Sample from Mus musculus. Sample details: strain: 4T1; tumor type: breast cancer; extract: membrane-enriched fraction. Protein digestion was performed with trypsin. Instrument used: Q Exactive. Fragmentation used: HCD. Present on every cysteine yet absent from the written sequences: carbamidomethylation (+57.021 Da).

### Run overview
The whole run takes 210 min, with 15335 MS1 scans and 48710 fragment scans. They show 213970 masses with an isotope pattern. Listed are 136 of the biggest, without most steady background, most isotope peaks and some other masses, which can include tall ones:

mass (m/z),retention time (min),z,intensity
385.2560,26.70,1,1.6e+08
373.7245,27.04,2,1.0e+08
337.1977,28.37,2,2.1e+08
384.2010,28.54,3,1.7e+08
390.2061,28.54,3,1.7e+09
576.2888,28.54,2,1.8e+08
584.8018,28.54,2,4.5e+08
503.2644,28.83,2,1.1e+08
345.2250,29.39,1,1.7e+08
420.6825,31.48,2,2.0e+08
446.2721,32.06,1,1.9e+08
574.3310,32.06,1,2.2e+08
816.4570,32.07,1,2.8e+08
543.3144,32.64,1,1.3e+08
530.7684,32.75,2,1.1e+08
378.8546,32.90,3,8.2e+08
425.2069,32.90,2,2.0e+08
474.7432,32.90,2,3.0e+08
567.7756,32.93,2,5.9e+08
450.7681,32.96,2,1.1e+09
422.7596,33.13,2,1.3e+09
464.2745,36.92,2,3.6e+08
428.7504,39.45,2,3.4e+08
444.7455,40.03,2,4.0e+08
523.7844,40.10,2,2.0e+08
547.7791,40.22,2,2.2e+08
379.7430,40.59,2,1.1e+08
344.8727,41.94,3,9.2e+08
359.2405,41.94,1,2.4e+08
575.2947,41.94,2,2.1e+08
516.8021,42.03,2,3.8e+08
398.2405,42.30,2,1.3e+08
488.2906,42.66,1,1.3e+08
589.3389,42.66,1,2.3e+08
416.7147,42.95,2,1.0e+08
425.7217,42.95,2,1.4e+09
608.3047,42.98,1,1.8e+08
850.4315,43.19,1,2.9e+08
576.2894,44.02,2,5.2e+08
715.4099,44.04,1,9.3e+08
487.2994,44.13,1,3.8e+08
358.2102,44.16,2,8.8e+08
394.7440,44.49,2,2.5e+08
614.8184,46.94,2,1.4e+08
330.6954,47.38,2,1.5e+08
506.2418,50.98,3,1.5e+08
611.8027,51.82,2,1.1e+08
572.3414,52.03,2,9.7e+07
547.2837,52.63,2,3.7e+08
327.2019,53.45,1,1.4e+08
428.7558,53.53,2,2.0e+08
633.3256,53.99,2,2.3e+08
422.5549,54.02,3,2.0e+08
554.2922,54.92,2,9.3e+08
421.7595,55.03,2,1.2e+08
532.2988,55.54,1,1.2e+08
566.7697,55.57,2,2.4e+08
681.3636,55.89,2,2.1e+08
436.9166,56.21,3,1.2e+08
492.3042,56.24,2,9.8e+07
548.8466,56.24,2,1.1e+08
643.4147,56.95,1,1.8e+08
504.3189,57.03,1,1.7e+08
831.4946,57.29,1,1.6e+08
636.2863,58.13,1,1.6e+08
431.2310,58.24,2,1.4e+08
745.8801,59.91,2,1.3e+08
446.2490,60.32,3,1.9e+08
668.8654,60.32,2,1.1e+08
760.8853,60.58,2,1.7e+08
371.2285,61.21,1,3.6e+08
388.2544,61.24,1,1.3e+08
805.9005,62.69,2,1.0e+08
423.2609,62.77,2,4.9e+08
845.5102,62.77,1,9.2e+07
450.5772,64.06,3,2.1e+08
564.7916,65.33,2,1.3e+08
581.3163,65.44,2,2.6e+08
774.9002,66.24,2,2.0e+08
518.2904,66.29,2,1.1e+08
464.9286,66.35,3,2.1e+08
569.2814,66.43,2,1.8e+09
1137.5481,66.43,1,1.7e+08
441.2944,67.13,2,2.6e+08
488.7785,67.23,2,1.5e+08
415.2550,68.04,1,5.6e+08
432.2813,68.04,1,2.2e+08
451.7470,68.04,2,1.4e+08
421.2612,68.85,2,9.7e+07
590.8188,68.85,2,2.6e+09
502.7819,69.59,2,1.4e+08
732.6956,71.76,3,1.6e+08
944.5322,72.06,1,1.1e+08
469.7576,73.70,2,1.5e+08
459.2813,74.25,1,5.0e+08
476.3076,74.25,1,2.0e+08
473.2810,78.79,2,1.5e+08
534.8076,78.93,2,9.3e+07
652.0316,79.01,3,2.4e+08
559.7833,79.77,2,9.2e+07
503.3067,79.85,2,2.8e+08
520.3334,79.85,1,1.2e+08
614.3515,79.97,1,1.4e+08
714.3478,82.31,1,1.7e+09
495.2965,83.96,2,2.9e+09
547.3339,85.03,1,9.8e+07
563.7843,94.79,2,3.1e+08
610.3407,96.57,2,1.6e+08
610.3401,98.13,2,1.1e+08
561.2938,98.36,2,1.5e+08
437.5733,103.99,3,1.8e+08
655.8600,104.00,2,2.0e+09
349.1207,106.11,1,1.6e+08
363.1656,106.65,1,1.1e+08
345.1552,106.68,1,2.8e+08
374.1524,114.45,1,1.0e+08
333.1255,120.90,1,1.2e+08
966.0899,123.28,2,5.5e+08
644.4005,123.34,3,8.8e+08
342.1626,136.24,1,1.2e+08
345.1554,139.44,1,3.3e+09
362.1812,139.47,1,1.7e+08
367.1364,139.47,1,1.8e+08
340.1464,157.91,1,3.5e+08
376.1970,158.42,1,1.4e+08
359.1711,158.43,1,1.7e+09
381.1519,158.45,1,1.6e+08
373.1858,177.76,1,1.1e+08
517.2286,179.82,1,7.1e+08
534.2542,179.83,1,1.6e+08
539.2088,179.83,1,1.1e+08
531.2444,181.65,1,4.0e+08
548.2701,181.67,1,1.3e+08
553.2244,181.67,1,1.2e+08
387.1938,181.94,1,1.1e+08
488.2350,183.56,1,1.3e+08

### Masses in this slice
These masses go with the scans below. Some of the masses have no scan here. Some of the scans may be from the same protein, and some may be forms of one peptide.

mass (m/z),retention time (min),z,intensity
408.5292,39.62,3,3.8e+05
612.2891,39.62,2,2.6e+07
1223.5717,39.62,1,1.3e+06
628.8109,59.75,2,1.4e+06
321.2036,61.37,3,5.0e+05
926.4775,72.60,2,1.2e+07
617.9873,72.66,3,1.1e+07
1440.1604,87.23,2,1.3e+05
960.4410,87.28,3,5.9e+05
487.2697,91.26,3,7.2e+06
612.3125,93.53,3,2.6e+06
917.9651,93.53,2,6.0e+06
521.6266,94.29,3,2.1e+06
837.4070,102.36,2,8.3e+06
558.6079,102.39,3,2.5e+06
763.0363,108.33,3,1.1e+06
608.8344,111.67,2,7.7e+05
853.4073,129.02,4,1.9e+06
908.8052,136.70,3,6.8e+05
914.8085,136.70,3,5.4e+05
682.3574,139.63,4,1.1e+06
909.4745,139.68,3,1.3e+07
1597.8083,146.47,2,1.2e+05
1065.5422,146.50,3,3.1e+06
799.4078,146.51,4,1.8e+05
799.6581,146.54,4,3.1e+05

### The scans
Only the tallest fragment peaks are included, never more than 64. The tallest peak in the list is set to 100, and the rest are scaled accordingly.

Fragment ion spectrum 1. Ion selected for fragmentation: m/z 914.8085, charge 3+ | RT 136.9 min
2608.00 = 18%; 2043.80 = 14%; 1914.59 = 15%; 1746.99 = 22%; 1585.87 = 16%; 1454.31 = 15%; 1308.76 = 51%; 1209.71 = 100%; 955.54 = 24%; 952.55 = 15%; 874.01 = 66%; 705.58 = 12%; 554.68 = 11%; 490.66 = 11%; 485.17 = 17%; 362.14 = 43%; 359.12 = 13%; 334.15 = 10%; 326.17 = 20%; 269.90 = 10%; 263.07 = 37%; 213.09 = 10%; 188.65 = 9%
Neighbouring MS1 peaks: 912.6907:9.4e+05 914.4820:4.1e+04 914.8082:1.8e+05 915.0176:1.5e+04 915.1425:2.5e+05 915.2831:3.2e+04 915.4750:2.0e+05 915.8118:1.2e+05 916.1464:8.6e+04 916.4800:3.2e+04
Proposed sequence: M[Oxidation]DVDENLYPDLLVGSLSDHIVLLR
Match probability: 90%
Protein: Integrin alpha-3 (Itga3, Q62470)
Assignments:
int. PD 213.09
b2 263.07
int. PDL 326.17
a3 334.15
int. DEN 359.12
b3 362.14
y16²⁺ 874.01
y8 952.55
y17²⁺ 955.54
y11 1209.71
y12 1308.76
y16 1746.99

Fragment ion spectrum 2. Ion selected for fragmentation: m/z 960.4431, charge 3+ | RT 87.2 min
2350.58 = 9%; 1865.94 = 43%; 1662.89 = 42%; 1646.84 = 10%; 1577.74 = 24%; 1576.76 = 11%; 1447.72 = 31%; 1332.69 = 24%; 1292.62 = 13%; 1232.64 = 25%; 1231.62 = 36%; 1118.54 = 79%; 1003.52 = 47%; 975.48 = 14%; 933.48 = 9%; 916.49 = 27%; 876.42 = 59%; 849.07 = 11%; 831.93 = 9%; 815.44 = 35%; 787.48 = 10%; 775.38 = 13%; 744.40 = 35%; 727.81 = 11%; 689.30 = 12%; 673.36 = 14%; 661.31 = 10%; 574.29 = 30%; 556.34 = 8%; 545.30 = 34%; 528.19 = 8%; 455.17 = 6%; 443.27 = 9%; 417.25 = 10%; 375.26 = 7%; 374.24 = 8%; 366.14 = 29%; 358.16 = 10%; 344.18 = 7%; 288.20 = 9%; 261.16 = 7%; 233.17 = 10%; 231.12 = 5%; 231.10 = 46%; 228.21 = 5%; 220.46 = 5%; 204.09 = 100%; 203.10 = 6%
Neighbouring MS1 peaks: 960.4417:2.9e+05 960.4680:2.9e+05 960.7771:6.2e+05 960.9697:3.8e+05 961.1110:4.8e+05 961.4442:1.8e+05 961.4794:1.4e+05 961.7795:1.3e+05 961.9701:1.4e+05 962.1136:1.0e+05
Proposed sequence: LFLSIN[Glycan:HexNAc2Hex5]VTNSPSSQR
Match probability: 90%
Protein: Integrin alpha-3 (Itga3, Q62470)
Assignments:
HexNAc oxonium 204.09
a2 233.17
b2 261.16
HexHexNAc oxonium 366.14
b3 374.24
b4-H2O 443.27
Hex2HexNAc oxonium 528.19
b5-H2O 556.34
y5 574.29
y6 661.31
y7 775.38
b7 787.48
Y0²⁺ 831.93
y8 876.42
Y1²⁺ 933.48
y9 975.48
Y0 1662.89
Y1 1865.94

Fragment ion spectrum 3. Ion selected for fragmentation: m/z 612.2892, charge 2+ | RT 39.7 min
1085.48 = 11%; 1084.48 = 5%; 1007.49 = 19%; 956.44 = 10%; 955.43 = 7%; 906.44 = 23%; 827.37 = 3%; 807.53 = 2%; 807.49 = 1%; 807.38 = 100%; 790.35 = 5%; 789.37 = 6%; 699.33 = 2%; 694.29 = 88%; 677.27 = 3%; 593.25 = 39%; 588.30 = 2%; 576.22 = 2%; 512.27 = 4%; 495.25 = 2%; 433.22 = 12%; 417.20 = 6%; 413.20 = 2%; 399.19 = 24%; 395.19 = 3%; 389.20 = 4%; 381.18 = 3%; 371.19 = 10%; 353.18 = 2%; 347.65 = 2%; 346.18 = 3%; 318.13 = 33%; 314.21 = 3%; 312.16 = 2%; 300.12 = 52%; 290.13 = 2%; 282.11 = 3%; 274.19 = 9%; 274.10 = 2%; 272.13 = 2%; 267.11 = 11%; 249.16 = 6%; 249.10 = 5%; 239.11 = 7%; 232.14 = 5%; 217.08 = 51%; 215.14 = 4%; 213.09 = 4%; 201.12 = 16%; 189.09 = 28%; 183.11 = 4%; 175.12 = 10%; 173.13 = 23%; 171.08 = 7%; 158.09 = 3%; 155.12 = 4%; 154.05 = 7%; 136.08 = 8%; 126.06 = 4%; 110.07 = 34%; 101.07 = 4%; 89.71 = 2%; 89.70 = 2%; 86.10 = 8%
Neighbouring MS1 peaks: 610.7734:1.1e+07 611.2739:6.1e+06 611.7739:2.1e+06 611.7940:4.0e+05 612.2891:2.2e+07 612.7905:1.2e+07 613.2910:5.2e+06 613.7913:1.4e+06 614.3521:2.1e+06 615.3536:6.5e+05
Proposed sequence: SETVLTCSNGR
Match probability: 99%
Protein: Integrin alpha-3 (Itga3, Q62470)
Assignments:
immonium L/I 86.10
y1-NH3 158.09
int. TV-CO 173.13
y1 175.12
int. TV-H2O 183.11
a2 189.09
int. TV 201.12
int. LT 215.14
b2 217.08
y2 232.14
a3 290.13
b3-H2O 300.12
int. TVL 314.21
b3 318.13
y3 346.18
y6²⁺ 347.65
a4 389.20
y7-H2O²⁺ 395.19
b4-H2O 399.19
b4 417.20
y4 433.22
y9-H2O²⁺ 495.25
b5-H2O 512.27
y5-NH3 576.22
y5 593.25
y6-NH3 677.27
y6 694.29
y7-H2O 789.37
y7-NH3 790.35
y7 807.38
y8 906.44
y9 1007.49

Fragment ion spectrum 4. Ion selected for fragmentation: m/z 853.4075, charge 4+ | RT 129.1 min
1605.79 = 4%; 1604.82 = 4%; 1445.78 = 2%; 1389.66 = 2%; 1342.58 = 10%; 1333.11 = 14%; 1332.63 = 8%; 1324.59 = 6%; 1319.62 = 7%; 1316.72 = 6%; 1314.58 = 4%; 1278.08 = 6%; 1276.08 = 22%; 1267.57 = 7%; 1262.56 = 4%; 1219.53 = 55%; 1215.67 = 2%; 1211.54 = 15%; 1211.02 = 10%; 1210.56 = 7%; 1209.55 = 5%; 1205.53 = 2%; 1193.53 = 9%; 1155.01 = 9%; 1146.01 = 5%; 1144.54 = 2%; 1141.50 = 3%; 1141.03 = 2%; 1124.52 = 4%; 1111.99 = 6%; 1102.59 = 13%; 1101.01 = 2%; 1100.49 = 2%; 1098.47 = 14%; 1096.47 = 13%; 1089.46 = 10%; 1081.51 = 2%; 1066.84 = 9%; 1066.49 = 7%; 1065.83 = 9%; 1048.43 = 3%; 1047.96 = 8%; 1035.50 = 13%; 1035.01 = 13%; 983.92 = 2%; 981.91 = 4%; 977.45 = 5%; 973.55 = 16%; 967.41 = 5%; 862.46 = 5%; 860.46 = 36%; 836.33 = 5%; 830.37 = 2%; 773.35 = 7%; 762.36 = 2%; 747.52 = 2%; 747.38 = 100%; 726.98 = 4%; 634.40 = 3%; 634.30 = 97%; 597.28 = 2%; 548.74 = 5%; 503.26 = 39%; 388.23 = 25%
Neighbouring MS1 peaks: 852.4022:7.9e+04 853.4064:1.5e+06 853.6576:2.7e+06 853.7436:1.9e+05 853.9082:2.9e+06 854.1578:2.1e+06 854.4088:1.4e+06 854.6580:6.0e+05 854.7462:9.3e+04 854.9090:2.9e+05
Proposed sequence: SQSSVFHGFFSMPETHCQTLELLLMDNVR
Match probability: 99%
Protein: Integrin alpha-3 (Itga3, Q62470)
Assignments:
y3 388.23
y4 503.26
b11-H2O²⁺ 597.28
y5 634.30
y6 747.38
b7 773.35
b8 830.37
y7 860.46
y8 973.55
b9 977.45
b17²⁺ 983.92
y17²⁺ 1035.01
b18²⁺ 1047.96
y27³⁺ 1065.83
b19-H2O²⁺ 1089.46
b19²⁺ 1098.47
y9 1102.59
b10 1124.52
b20-H2O²⁺ 1146.01
b20²⁺ 1155.01
b11-H2O 1193.53
b21-NH3²⁺ 1211.02
b11 1211.54
y10 1215.67
b21²⁺ 1219.53
b22-NH3²⁺ 1267.57
b22²⁺ 1276.08
y11 1316.72
y22²⁺ 1319.62
b12-H2O 1324.59
b23²⁺ 1332.63
b12 1342.58
y13 1604.82

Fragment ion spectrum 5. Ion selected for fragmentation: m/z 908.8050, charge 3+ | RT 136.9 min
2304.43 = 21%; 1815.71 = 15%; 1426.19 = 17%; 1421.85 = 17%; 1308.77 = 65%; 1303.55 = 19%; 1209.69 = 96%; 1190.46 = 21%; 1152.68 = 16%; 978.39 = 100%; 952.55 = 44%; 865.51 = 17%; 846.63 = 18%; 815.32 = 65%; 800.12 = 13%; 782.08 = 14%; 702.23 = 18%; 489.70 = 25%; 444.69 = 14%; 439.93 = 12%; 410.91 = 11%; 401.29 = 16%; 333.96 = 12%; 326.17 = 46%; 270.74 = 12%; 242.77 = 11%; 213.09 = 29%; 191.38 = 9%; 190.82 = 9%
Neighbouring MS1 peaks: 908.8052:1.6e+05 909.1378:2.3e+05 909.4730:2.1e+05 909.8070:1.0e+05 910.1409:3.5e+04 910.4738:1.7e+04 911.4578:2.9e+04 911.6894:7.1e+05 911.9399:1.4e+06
Proposed sequence: M[Oxidation]DVDE[Dehydrated]NLYPDLLVGSLSDHIVLLR
Match probability: 15%
Other contenders: M[Oxidation]D[Dehydrated]VDENLYPDLLVGSLSDHIVLLR, probability 10%; M[Oxidation]DVD[Dehydrated]ENLYPDLLVGSLSDHIVLLR, probability 10%
These differ only in where the modification sits.
Protein: Integrin alpha-3 (Itga3, Q62470), if the peptide is right
Assignments, assuming the first:
int. PD 213.09
int. PDL 326.17
y3 401.29
b6 702.23
b7 815.32
y7 865.51
y8 952.55
b8 978.39
y10 1152.68
b10 1190.46
y11 1209.69
b11 1303.55
y12 1308.77
y13 1421.85

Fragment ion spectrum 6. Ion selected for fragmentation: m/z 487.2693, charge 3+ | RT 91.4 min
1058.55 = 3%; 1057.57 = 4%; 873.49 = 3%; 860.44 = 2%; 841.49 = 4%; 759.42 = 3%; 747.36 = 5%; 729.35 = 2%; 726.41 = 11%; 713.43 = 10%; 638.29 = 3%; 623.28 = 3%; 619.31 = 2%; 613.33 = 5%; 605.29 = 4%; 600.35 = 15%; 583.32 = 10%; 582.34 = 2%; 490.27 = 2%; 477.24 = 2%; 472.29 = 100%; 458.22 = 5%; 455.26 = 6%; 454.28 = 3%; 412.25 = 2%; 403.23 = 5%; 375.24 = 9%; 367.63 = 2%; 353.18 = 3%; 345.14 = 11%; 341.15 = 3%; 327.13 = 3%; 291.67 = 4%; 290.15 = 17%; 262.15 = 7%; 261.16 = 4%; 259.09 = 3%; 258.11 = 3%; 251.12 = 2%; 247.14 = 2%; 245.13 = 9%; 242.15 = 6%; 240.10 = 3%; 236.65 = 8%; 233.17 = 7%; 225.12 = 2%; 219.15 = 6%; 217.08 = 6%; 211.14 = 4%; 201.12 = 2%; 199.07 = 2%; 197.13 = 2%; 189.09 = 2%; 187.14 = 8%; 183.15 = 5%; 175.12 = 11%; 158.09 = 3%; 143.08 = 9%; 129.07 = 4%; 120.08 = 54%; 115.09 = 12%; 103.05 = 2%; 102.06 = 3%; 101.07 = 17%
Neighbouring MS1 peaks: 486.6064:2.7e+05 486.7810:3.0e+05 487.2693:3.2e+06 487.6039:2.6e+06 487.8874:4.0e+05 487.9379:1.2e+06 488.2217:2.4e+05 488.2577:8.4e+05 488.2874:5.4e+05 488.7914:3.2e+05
Proposed sequence: AAFLSEQLQPLSR
Match probability: 99%
Protein: Integrin alpha-3 (Itga3, Q62470)
Assignments:
immonium Q 101.07
immonium E 102.06
a2 115.09
immonium F 120.08
b2 143.08
y1-NH3 158.09
y1 175.12
int. PL-CO 183.15
int. SE-CO 189.09
int. SE-H2O 199.07
int. LS 201.12
int. PL 211.14
int. SE 217.08
int. FL-CO 233.17
y4²⁺ 236.65
int. EQ-H2O 240.10
int. QL 242.15
y2-NH3 245.13
int. EQ 258.11
int. FL 261.16
y2 262.15
b3 290.15
y5-H2O²⁺ 291.67
int. SEQ-H2O 327.13
int. SEQ 345.14
y3 375.24
b4 403.23
y7-H2O²⁺ 412.25
y4-H2O 454.28
y4-NH3 455.26
int. LSEQ 458.22
y4 472.29
b5 490.27
y5-H2O 582.34
y5-NH3 583.32
y5 600.35
b6 619.31
y6 713.43
b7 747.36
y7 841.49
y9 1057.57

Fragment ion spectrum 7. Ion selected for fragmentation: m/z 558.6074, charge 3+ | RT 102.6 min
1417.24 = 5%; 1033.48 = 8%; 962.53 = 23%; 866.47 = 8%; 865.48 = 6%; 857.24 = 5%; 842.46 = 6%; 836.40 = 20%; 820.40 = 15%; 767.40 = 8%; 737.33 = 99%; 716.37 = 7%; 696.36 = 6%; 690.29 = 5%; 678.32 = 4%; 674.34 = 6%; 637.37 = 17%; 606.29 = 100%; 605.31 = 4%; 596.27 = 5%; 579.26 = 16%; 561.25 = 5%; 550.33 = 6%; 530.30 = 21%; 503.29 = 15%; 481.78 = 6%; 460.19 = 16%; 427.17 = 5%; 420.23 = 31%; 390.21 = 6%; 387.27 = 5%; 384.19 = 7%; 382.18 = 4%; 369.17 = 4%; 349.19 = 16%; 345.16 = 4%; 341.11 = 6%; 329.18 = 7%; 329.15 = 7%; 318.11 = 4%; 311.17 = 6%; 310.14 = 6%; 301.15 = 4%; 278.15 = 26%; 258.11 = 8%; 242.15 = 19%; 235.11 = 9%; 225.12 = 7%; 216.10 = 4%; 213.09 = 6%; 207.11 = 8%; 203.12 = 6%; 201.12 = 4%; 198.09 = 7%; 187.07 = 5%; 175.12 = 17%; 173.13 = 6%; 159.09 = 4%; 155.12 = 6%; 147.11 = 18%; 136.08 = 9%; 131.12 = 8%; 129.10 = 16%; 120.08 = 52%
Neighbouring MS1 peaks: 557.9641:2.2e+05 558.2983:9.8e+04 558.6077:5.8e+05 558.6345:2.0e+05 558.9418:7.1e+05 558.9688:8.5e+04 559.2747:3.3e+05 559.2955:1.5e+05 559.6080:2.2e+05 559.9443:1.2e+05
Proposed sequence: LQSFFGGTVMGEAAMK
Match probability: 99%
Protein: Integrin alpha-3 (Itga3, Q62470)
Assignments:
immonium F 120.08
y1-H2O 129.10
y1 147.11
int. TV-CO 173.13
int. GE 187.07
int. QS-H2O 198.09
int. TV 201.12
int. SF-CO 207.11
int. QS 216.10
b2-NH3 225.12
int. SF 235.11
b2 242.15
int. GEA 258.11
y2 278.15
b3-H2O 311.17
int. MGE 318.11
int. GEAA 329.15
b3 329.18
y3 349.19
y7²⁺ 369.17
int. SFF 382.18
y4 420.23
b5-H2O 605.31
y6 606.29
y7 737.33
b8-H2O 820.40
y8 836.40
y11-H2O 1033.48

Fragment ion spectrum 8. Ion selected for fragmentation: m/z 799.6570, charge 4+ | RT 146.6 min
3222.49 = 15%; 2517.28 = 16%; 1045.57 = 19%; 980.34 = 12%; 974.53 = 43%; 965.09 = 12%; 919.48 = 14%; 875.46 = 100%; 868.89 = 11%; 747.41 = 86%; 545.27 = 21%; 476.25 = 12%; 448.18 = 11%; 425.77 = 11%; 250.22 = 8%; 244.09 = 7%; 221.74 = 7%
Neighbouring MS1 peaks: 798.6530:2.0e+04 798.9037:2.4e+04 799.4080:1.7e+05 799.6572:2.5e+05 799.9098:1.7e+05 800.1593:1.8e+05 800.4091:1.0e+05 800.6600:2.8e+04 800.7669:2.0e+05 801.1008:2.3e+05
Proposed sequence: SAFGISIASIGDINQDGFQDIAVGAPFEGLGK selected as M+1
Match probability: 50%
Protein: Integrin alpha-3 (Itga3, Q62470), if the peptide is right
Assignments:
int. QD 244.09
int. QDGF 448.18
b5 476.25
b6-H2O 545.27
b8 747.41
y9 875.46
y10 974.53
y11 1045.57

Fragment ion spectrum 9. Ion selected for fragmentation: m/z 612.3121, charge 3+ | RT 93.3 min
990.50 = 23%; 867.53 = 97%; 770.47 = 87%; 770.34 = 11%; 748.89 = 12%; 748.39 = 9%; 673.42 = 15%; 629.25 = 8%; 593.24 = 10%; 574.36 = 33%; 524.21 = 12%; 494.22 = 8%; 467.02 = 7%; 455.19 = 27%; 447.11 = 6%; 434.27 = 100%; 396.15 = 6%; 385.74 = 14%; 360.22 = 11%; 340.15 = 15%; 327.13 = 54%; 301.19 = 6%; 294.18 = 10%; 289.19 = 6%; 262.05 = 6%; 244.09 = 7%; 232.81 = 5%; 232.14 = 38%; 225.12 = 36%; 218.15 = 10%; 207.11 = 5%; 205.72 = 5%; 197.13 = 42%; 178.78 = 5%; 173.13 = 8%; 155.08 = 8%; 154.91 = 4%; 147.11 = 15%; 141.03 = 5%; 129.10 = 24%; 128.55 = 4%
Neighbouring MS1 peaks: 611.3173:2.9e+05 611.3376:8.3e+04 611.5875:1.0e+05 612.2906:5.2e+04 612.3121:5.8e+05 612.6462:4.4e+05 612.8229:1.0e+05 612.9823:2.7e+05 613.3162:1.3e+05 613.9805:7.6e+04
Proposed sequence: [Gln->pyro-Glu]-QLDPGGDQSSPPVTLAAAK
Match probability: 99%
Protein: Integrin alpha-3 (Itga3, Q62470)
Assignments:
y1-H2O 129.10
y1 147.11
int. PG 155.08
a2 197.13
b2-H2O 207.11
y2 218.15
b2 225.12
int. DQ 244.09
y3 289.19
int. PPV 294.18
int. DPGG 327.13
b3 340.15
y4 360.22
y8²⁺ 385.74
y9²⁺ 434.27
int. PGGDQ 455.19
b5 494.22
y6 574.36
y7 673.42
y16²⁺ 748.39
y16²⁺ iso1 748.89
y8 770.47
y9 867.53

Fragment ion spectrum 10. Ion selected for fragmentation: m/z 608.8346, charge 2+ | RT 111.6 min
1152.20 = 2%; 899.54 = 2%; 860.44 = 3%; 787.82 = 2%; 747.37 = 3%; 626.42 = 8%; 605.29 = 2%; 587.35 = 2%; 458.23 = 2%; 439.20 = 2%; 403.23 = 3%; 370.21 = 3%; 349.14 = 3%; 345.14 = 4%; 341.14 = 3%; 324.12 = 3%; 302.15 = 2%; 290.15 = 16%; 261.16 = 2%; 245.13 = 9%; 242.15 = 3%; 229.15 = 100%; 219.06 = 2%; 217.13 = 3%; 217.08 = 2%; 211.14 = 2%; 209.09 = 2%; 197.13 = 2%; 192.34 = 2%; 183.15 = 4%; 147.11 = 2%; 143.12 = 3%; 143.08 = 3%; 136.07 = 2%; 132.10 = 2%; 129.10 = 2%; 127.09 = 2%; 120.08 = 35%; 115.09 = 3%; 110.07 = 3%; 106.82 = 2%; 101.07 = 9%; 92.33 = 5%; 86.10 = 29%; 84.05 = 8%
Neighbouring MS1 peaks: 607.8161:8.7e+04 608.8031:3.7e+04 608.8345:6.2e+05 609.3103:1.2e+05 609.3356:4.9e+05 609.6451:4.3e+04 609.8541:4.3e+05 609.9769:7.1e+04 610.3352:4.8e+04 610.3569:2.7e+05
Against scan 6, this peptide measures about 243.13 Da lighter. Shared peaks include scan 6's b2, b3, b4 and b7. Shifted by that mass: scan 6's y3 to 132.10 (y1 here), y4 to 229.15 (y2 here).
Proposed sequence: AAFLSEQLQPL
Match probability: 99%
Protein: Integrin alpha-3 (Itga3, Q62470)
Assignments:
immonium E-H2O 84.05
immonium L/I 86.10
immonium Q 101.07
a2 115.09
immonium F 120.08
y1 132.10
b2 143.08
y2-H2O 211.14
int. SE 217.08
y2 229.15
int. QL 242.15
int. FL 261.16
b3 290.15
int. SEQ 345.14
int. QLQ 370.21
b4 403.23
int. LSEQ 458.23
b7 747.37

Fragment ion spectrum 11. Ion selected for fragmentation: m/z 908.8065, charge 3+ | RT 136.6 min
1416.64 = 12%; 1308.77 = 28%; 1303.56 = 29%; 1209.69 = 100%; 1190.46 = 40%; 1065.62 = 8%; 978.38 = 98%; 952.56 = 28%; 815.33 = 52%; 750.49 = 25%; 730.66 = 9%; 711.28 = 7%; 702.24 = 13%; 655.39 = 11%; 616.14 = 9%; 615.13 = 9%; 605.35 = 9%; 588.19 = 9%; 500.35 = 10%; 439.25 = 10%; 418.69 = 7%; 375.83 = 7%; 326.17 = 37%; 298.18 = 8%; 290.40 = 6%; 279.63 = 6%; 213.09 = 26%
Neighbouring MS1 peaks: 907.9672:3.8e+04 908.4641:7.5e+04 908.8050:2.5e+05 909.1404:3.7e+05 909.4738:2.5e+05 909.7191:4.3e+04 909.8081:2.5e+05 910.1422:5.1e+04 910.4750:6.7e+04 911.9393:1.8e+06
Proposed sequence: M[Oxidation]DVDE[Dehydrated]NLYPDLLVGSLSDHIVLLR
Match probability: 30%
Other contenders: M[Oxidation]D[Dehydrated]VDENLYPDLLVGSLSDHIVLLR, probability 30%; M[Oxidation]DVD[Dehydrated]ENLYPDLLVGSLSDHIVLLR, probability 30%
These differ only in where the modification sits.
Protein: Integrin alpha-3 (Itga3, Q62470)
Assignments, assuming the first:
int. PD 213.09
int. PDL 326.17
int. PDLL 439.25
y4 500.35
b5 588.19
y11²⁺ 605.35
b6 702.24
y6 750.49
b7 815.33
y8 952.56
b8 978.38
y9 1065.62
b10 1190.46
y11 1209.69
b11 1303.56
y12 1308.77
b12 1416.64

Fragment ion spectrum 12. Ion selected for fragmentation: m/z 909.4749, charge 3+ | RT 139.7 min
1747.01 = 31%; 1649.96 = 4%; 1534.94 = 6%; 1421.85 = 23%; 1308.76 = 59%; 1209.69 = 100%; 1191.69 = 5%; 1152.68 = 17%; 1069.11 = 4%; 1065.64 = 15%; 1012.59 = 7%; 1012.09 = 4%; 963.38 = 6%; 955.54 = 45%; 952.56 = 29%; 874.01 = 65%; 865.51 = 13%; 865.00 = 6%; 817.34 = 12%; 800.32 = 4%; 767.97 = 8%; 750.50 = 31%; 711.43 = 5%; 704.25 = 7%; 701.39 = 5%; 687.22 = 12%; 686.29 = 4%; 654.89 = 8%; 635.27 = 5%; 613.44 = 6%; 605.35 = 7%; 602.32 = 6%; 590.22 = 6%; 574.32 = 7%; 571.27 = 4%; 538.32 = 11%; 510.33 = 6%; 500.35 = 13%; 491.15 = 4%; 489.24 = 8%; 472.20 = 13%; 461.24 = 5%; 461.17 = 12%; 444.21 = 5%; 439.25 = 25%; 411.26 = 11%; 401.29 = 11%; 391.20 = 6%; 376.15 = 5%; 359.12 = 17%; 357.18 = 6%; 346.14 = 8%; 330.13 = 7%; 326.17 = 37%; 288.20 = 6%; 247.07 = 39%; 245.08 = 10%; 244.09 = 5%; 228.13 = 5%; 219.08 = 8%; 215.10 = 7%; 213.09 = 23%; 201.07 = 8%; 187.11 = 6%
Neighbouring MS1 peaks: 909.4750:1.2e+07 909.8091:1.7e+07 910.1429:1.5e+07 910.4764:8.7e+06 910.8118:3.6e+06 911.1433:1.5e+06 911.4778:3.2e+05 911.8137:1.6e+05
Against scan 1, the neutral mass is about 16.00 Da lighter. The peaks in common include that scan's y8, y11, y12, y16, y16²⁺ and y17²⁺. Moved by the same mass: that scan's b2 to 247.07, b3 to 346.14.
Proposed sequence: MDVDENLYPDLLVGSLSDHIVLLR
Match probability: 99%
Protein: Integrin alpha-3 (Itga3, Q62470)
Assignments:
int. DV-CO 187.11
int. PD 213.09
int. DV 215.10
a2 219.08
int. NL 228.13
int. EN 244.09
int. DE 245.08
b2 247.07
y2 288.20
int. PDL 326.17
int. DVD 330.13
b3 346.14
int. ENL 357.18
int. DEN 359.12
int. NLY 391.20
y3 401.29
int. PDLL 439.25
b4 461.17
int. DENL 472.20
int. LYPD 489.24
y4 500.35
int. PDLLV 538.32
y11²⁺ 605.35
y5 613.44
y12²⁺ 654.89
b6-NH3 687.22
b6 704.25
y13²⁺ 711.43
y6 750.50
y14²⁺ 767.97
b7-NH3 800.32
b7 817.34
y16-H2O²⁺ 865.00
y16²⁺ 874.01
y8 952.56
y17²⁺ 955.54
b8-NH3 963.38
y18²⁺ 1012.09
y18²⁺ iso1 1012.59
y9 1065.64
y19²⁺ 1069.11
y10 1152.68
y11-H2O 1191.69
y11 1209.69
y12 1308.76
y13 1421.85
y14 1534.94
y15 1649.96
y16 1747.01

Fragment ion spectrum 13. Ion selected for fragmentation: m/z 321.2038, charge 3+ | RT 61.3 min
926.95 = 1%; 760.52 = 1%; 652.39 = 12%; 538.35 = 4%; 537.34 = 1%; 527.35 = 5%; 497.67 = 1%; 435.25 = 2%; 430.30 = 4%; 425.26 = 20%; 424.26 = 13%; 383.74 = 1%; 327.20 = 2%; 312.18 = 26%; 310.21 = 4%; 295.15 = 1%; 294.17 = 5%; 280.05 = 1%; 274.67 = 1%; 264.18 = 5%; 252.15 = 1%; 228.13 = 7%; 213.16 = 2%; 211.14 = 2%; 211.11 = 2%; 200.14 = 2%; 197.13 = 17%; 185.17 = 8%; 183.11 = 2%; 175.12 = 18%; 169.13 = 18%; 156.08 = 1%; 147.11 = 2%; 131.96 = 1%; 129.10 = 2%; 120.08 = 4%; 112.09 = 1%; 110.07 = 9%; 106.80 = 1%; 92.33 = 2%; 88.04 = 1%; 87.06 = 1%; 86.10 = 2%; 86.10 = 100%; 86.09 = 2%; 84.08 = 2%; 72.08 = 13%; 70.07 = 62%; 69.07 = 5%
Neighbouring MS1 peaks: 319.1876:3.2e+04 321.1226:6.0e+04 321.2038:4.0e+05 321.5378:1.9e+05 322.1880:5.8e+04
Proposed sequence: PVINILHR
Match probability: 99%
Protein: Integrin alpha-3 (Itga3, Q62470)
Assignments:
immonium P 70.07
immonium V 72.08
immonium L/I 86.10
immonium N 87.06
immonium H 110.07
immonium R-NH3 112.09
a2 169.13
y1 175.12
int. VI-CO 185.17
b2 197.13
int. IN-CO 200.14
int. VI 213.16
int. IN 228.13
y2-H2O 294.17
y2-NH3 295.15
b3 310.21
y2 312.18
int. VIN 327.20
b4 424.26
y3 425.26
b5 537.34
y4 538.35
y5 652.39

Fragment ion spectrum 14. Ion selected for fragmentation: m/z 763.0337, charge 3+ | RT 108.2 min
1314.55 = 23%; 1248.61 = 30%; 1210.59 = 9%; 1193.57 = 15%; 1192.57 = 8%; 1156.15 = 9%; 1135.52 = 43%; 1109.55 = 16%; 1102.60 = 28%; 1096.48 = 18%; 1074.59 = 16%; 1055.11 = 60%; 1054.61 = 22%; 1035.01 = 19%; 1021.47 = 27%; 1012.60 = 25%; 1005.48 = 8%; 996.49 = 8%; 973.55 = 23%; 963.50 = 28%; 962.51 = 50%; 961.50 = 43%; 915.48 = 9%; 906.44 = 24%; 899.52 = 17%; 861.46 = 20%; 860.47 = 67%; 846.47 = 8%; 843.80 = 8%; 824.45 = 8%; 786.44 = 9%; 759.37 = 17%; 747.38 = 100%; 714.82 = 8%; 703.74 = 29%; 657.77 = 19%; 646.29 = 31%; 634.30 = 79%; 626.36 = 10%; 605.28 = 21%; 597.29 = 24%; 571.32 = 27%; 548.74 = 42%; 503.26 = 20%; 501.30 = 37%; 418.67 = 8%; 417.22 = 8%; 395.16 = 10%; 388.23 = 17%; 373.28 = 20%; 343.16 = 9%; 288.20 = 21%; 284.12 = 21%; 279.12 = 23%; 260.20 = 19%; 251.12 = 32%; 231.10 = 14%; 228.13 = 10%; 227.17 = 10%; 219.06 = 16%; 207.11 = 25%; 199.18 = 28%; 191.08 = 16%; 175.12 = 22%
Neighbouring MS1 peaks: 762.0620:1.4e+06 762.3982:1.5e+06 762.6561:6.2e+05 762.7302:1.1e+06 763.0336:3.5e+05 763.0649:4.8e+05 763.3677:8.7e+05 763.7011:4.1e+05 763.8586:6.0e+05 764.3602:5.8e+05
Compared with scan 4, the neutral mass is about 1123.52 Da lighter. The peaks in common include scan 4's y3, y4, y5, y6, y7, y8, y9 and y17²⁺. Moved by the same mass, divided by the ion's charge: that scan's b21²⁺ to 657.77 (b11²⁺ here).
Proposed sequence: SMPETHCQTLELLLMDNVR
Match probability: 99%
Protein: Integrin alpha-3 (Itga3, Q62470)
Assignments:
y1 175.12
a2 191.08
y3 388.23
y4 503.26
y5 634.30
b11²⁺ 657.77
y6 747.38
y7 860.47
y8 973.55
y17²⁺ 1035.01
y9 1102.60
b11 1314.55

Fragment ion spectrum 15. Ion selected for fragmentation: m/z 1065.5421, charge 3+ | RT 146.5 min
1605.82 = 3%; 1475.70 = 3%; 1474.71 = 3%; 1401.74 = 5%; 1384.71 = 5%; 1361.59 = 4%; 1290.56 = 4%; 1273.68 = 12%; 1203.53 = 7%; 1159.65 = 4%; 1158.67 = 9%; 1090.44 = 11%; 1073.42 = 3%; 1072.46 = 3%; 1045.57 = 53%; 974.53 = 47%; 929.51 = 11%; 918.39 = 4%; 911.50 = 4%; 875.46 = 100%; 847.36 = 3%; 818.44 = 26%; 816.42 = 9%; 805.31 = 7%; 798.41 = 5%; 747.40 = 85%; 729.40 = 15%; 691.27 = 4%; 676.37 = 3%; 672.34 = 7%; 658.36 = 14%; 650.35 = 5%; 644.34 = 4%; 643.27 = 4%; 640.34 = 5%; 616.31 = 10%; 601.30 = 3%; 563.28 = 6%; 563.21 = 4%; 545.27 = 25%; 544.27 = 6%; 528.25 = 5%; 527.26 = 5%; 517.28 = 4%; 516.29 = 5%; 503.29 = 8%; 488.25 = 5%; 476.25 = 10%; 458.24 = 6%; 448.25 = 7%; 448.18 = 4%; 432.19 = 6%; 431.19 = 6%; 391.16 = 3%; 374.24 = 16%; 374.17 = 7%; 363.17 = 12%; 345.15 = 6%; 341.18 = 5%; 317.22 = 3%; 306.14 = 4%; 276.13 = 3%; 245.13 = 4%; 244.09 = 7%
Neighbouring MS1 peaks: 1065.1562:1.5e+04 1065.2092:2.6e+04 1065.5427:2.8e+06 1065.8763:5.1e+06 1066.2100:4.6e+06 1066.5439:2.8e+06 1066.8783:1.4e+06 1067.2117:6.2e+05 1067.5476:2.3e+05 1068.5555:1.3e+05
Proposed sequence: SAFGISIASIGDINQDGFQDIAVGAPFEGLGK
Match probability: 99%
Protein: Integrin alpha-3 (Itga3, Q62470)
Assignments:
int. QD 244.09
int. PF 245.13
int. FQ 276.13
b3 306.14
y3 317.22
b4-H2O 345.15
b4 363.17
int. PFE 374.17
y4 374.24
int. FQD 391.16
int. PFEG 431.19
int. QDGF 448.18
a5 448.25
b5-H2O 458.24
b5 476.25
y5 503.29
b6-H2O 545.27
b6 563.28
int. PFEGLG 601.30
y6 650.35
b7-H2O 658.36
b7 676.37
b8-H2O 729.40
b8 747.40
b9-H2O 816.42
y8 818.44
y9 875.46
b10-H2O 929.51
y10 974.53
y11 1045.57
y12 1158.67
y13 1273.68
y14-NH3 1384.71
y14 1401.74
y16 1605.82

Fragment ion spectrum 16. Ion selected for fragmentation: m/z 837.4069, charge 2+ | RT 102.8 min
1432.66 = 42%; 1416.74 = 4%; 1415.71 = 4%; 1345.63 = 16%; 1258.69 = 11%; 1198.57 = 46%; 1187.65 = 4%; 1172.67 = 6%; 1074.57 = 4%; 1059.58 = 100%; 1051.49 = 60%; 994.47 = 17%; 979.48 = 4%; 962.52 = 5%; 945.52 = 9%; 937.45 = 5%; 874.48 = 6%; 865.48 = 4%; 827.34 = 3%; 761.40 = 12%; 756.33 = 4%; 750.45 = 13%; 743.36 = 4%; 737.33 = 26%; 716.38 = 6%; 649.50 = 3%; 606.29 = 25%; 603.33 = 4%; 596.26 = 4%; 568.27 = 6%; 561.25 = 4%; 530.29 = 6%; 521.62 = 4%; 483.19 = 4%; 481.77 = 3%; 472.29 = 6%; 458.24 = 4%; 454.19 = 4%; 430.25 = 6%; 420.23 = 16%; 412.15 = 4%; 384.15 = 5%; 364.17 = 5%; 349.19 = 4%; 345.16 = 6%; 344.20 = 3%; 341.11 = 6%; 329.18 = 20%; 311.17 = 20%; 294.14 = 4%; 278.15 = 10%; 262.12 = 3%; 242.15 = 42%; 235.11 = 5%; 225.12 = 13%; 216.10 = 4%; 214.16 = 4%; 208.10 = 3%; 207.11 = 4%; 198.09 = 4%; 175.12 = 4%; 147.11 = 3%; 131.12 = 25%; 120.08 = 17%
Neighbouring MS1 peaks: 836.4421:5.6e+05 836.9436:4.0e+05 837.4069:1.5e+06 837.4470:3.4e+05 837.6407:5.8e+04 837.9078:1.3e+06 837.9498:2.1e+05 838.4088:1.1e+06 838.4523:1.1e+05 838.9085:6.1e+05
Same neutral mass as scan 7, in a different charge state and at about the same time. Shared peaks include that scan's b2, b3, y1, y2, y3, y4, y6 and y7.
Proposed sequence: LQSFFGGTVMGEAAMK
Match probability: 99%
Protein: Integrin alpha-3 (Itga3, Q62470)
Assignments:
immonium F 120.08
y1 147.11
int. QS-H2O 198.09
int. SF-CO 207.11
a2 214.16
int. QS 216.10
b2-NH3 225.12
int. SF 235.11
b2 242.15
int. FGG 262.12
y2 278.15
b3-H2O 311.17
b3 329.18
y3 349.19
y4 420.23
b4-H2O 458.24
y6 606.29
y7 737.33
y9 937.45
y10 994.47
y11 1051.49
y12 1198.57
y13 1345.63
y14 1432.66

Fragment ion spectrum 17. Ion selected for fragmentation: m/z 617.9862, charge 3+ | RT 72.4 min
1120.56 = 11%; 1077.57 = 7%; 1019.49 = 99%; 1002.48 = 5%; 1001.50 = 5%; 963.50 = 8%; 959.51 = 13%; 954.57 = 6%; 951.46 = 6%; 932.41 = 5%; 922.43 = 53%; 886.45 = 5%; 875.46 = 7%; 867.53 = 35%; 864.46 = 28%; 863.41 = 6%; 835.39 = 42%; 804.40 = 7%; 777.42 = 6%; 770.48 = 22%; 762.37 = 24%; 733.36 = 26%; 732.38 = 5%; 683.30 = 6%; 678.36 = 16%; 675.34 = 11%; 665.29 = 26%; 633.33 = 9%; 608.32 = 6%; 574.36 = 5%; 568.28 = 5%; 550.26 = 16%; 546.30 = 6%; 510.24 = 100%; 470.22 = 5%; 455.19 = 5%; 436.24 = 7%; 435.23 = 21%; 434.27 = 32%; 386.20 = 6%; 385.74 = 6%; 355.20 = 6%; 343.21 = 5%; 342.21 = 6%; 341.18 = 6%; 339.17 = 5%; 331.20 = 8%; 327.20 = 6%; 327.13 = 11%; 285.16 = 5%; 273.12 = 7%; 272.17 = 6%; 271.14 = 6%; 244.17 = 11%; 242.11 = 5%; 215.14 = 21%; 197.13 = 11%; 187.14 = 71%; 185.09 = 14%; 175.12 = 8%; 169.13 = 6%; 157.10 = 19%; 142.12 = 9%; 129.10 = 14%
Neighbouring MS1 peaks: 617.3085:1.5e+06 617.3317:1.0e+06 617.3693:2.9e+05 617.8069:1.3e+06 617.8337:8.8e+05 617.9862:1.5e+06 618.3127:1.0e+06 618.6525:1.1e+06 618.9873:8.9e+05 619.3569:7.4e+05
Compared with scan 9, the neutral mass is about 17.02 Da heavier. The peaks in common include that scan's y6, y8, y8²⁺, y9 and y9²⁺.
Proposed sequence: QLDPGGDQSSPPVTLAAAK
Match probability: 90%
Protein: Integrin alpha-3 (Itga3, Q62470)
Assignments:
y1-H2O 129.10
b3-H2O 339.17
y4-H2O 342.21
y8²⁺ 385.74
y9²⁺ 434.27
b6-H2O 550.26
b6 568.28
y6 574.36
b7-H2O 665.29
b7 683.30
y8 770.48
y9 867.53
y10 954.57

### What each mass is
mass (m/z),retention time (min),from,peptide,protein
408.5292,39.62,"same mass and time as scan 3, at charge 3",SETVLTCSNGR,Itga3
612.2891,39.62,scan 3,SETVLTCSNGR,Itga3
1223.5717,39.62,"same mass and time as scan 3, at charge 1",SETVLTCSNGR,Itga3
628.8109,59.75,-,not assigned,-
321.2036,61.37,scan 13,PVINILHR,Itga3
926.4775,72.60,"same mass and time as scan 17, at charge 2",QLDPGGDQSSPPVTLAAAK,Itga3
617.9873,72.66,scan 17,QLDPGGDQSSPPVTLAAAK,Itga3
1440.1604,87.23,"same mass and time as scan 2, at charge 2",LFLSIN[Glycan:HexNAc2Hex5]VTNSPSSQR,Itga3
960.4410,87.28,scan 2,LFLSIN[Glycan:HexNAc2Hex5]VTNSPSSQR,Itga3
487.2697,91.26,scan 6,AAFLSEQLQPLSR,Itga3
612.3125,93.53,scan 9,[Gln->pyro-Glu]-QLDPGGDQSSPPVTLAAAK,Itga3
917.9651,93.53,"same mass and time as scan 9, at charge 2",[Gln->pyro-Glu]-QLDPGGDQSSPPVTLAAAK,Itga3
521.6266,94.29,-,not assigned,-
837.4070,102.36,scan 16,LQSFFGGTVMGEAAMK,Itga3
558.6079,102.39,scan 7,LQSFFGGTVMGEAAMK,Itga3
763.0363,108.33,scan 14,SMPETHCQTLELLLMDNVR,Itga3
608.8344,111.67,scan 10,AAFLSEQLQPL,Itga3
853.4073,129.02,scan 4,SQSSVFHGFFSMPETHCQTLELLLMDNVR,Itga3
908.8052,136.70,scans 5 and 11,M[Oxidation]DVDE[Dehydrated]NLYPDLLVGSLSDHIVLLR (site uncertain),Itga3
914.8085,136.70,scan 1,M[Oxidation]DVDENLYPDLLVGSLSDHIVLLR,Itga3
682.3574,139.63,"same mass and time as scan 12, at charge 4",MDVDENLYPDLLVGSLSDHIVLLR,Itga3
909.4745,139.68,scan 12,MDVDENLYPDLLVGSLSDHIVLLR,Itga3
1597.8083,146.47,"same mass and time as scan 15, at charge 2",SAFGISIASIGDINQDGFQDIAVGAPFEGLGK,Itga3
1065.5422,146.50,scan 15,SAFGISIASIGDINQDGFQDIAVGAPFEGLGK,Itga3
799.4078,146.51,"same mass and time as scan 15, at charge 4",SAFGISIASIGDINQDGFQDIAVGAPFEGLGK,Itga3
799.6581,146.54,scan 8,SAFGISIASIGDINQDGFQDIAVGAPFEGLGK selected as M+1 (uncertain),"Itga3, if the peptide is right"

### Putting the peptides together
- Scans 1, 2, 3, 4, 6, 7, 9, 10, 11, 12, 13, 14, 15, 16 and 17: 11 peptides of Integrin alpha-3 (Itga3, Q62470). These scans cover residues 368-399, 439-462, 465-472, 535-563, 630-642, 652-666, 773-788, 878-896 and 900-910 of its 1053 residues. Scans 5 and 8 may belong here too.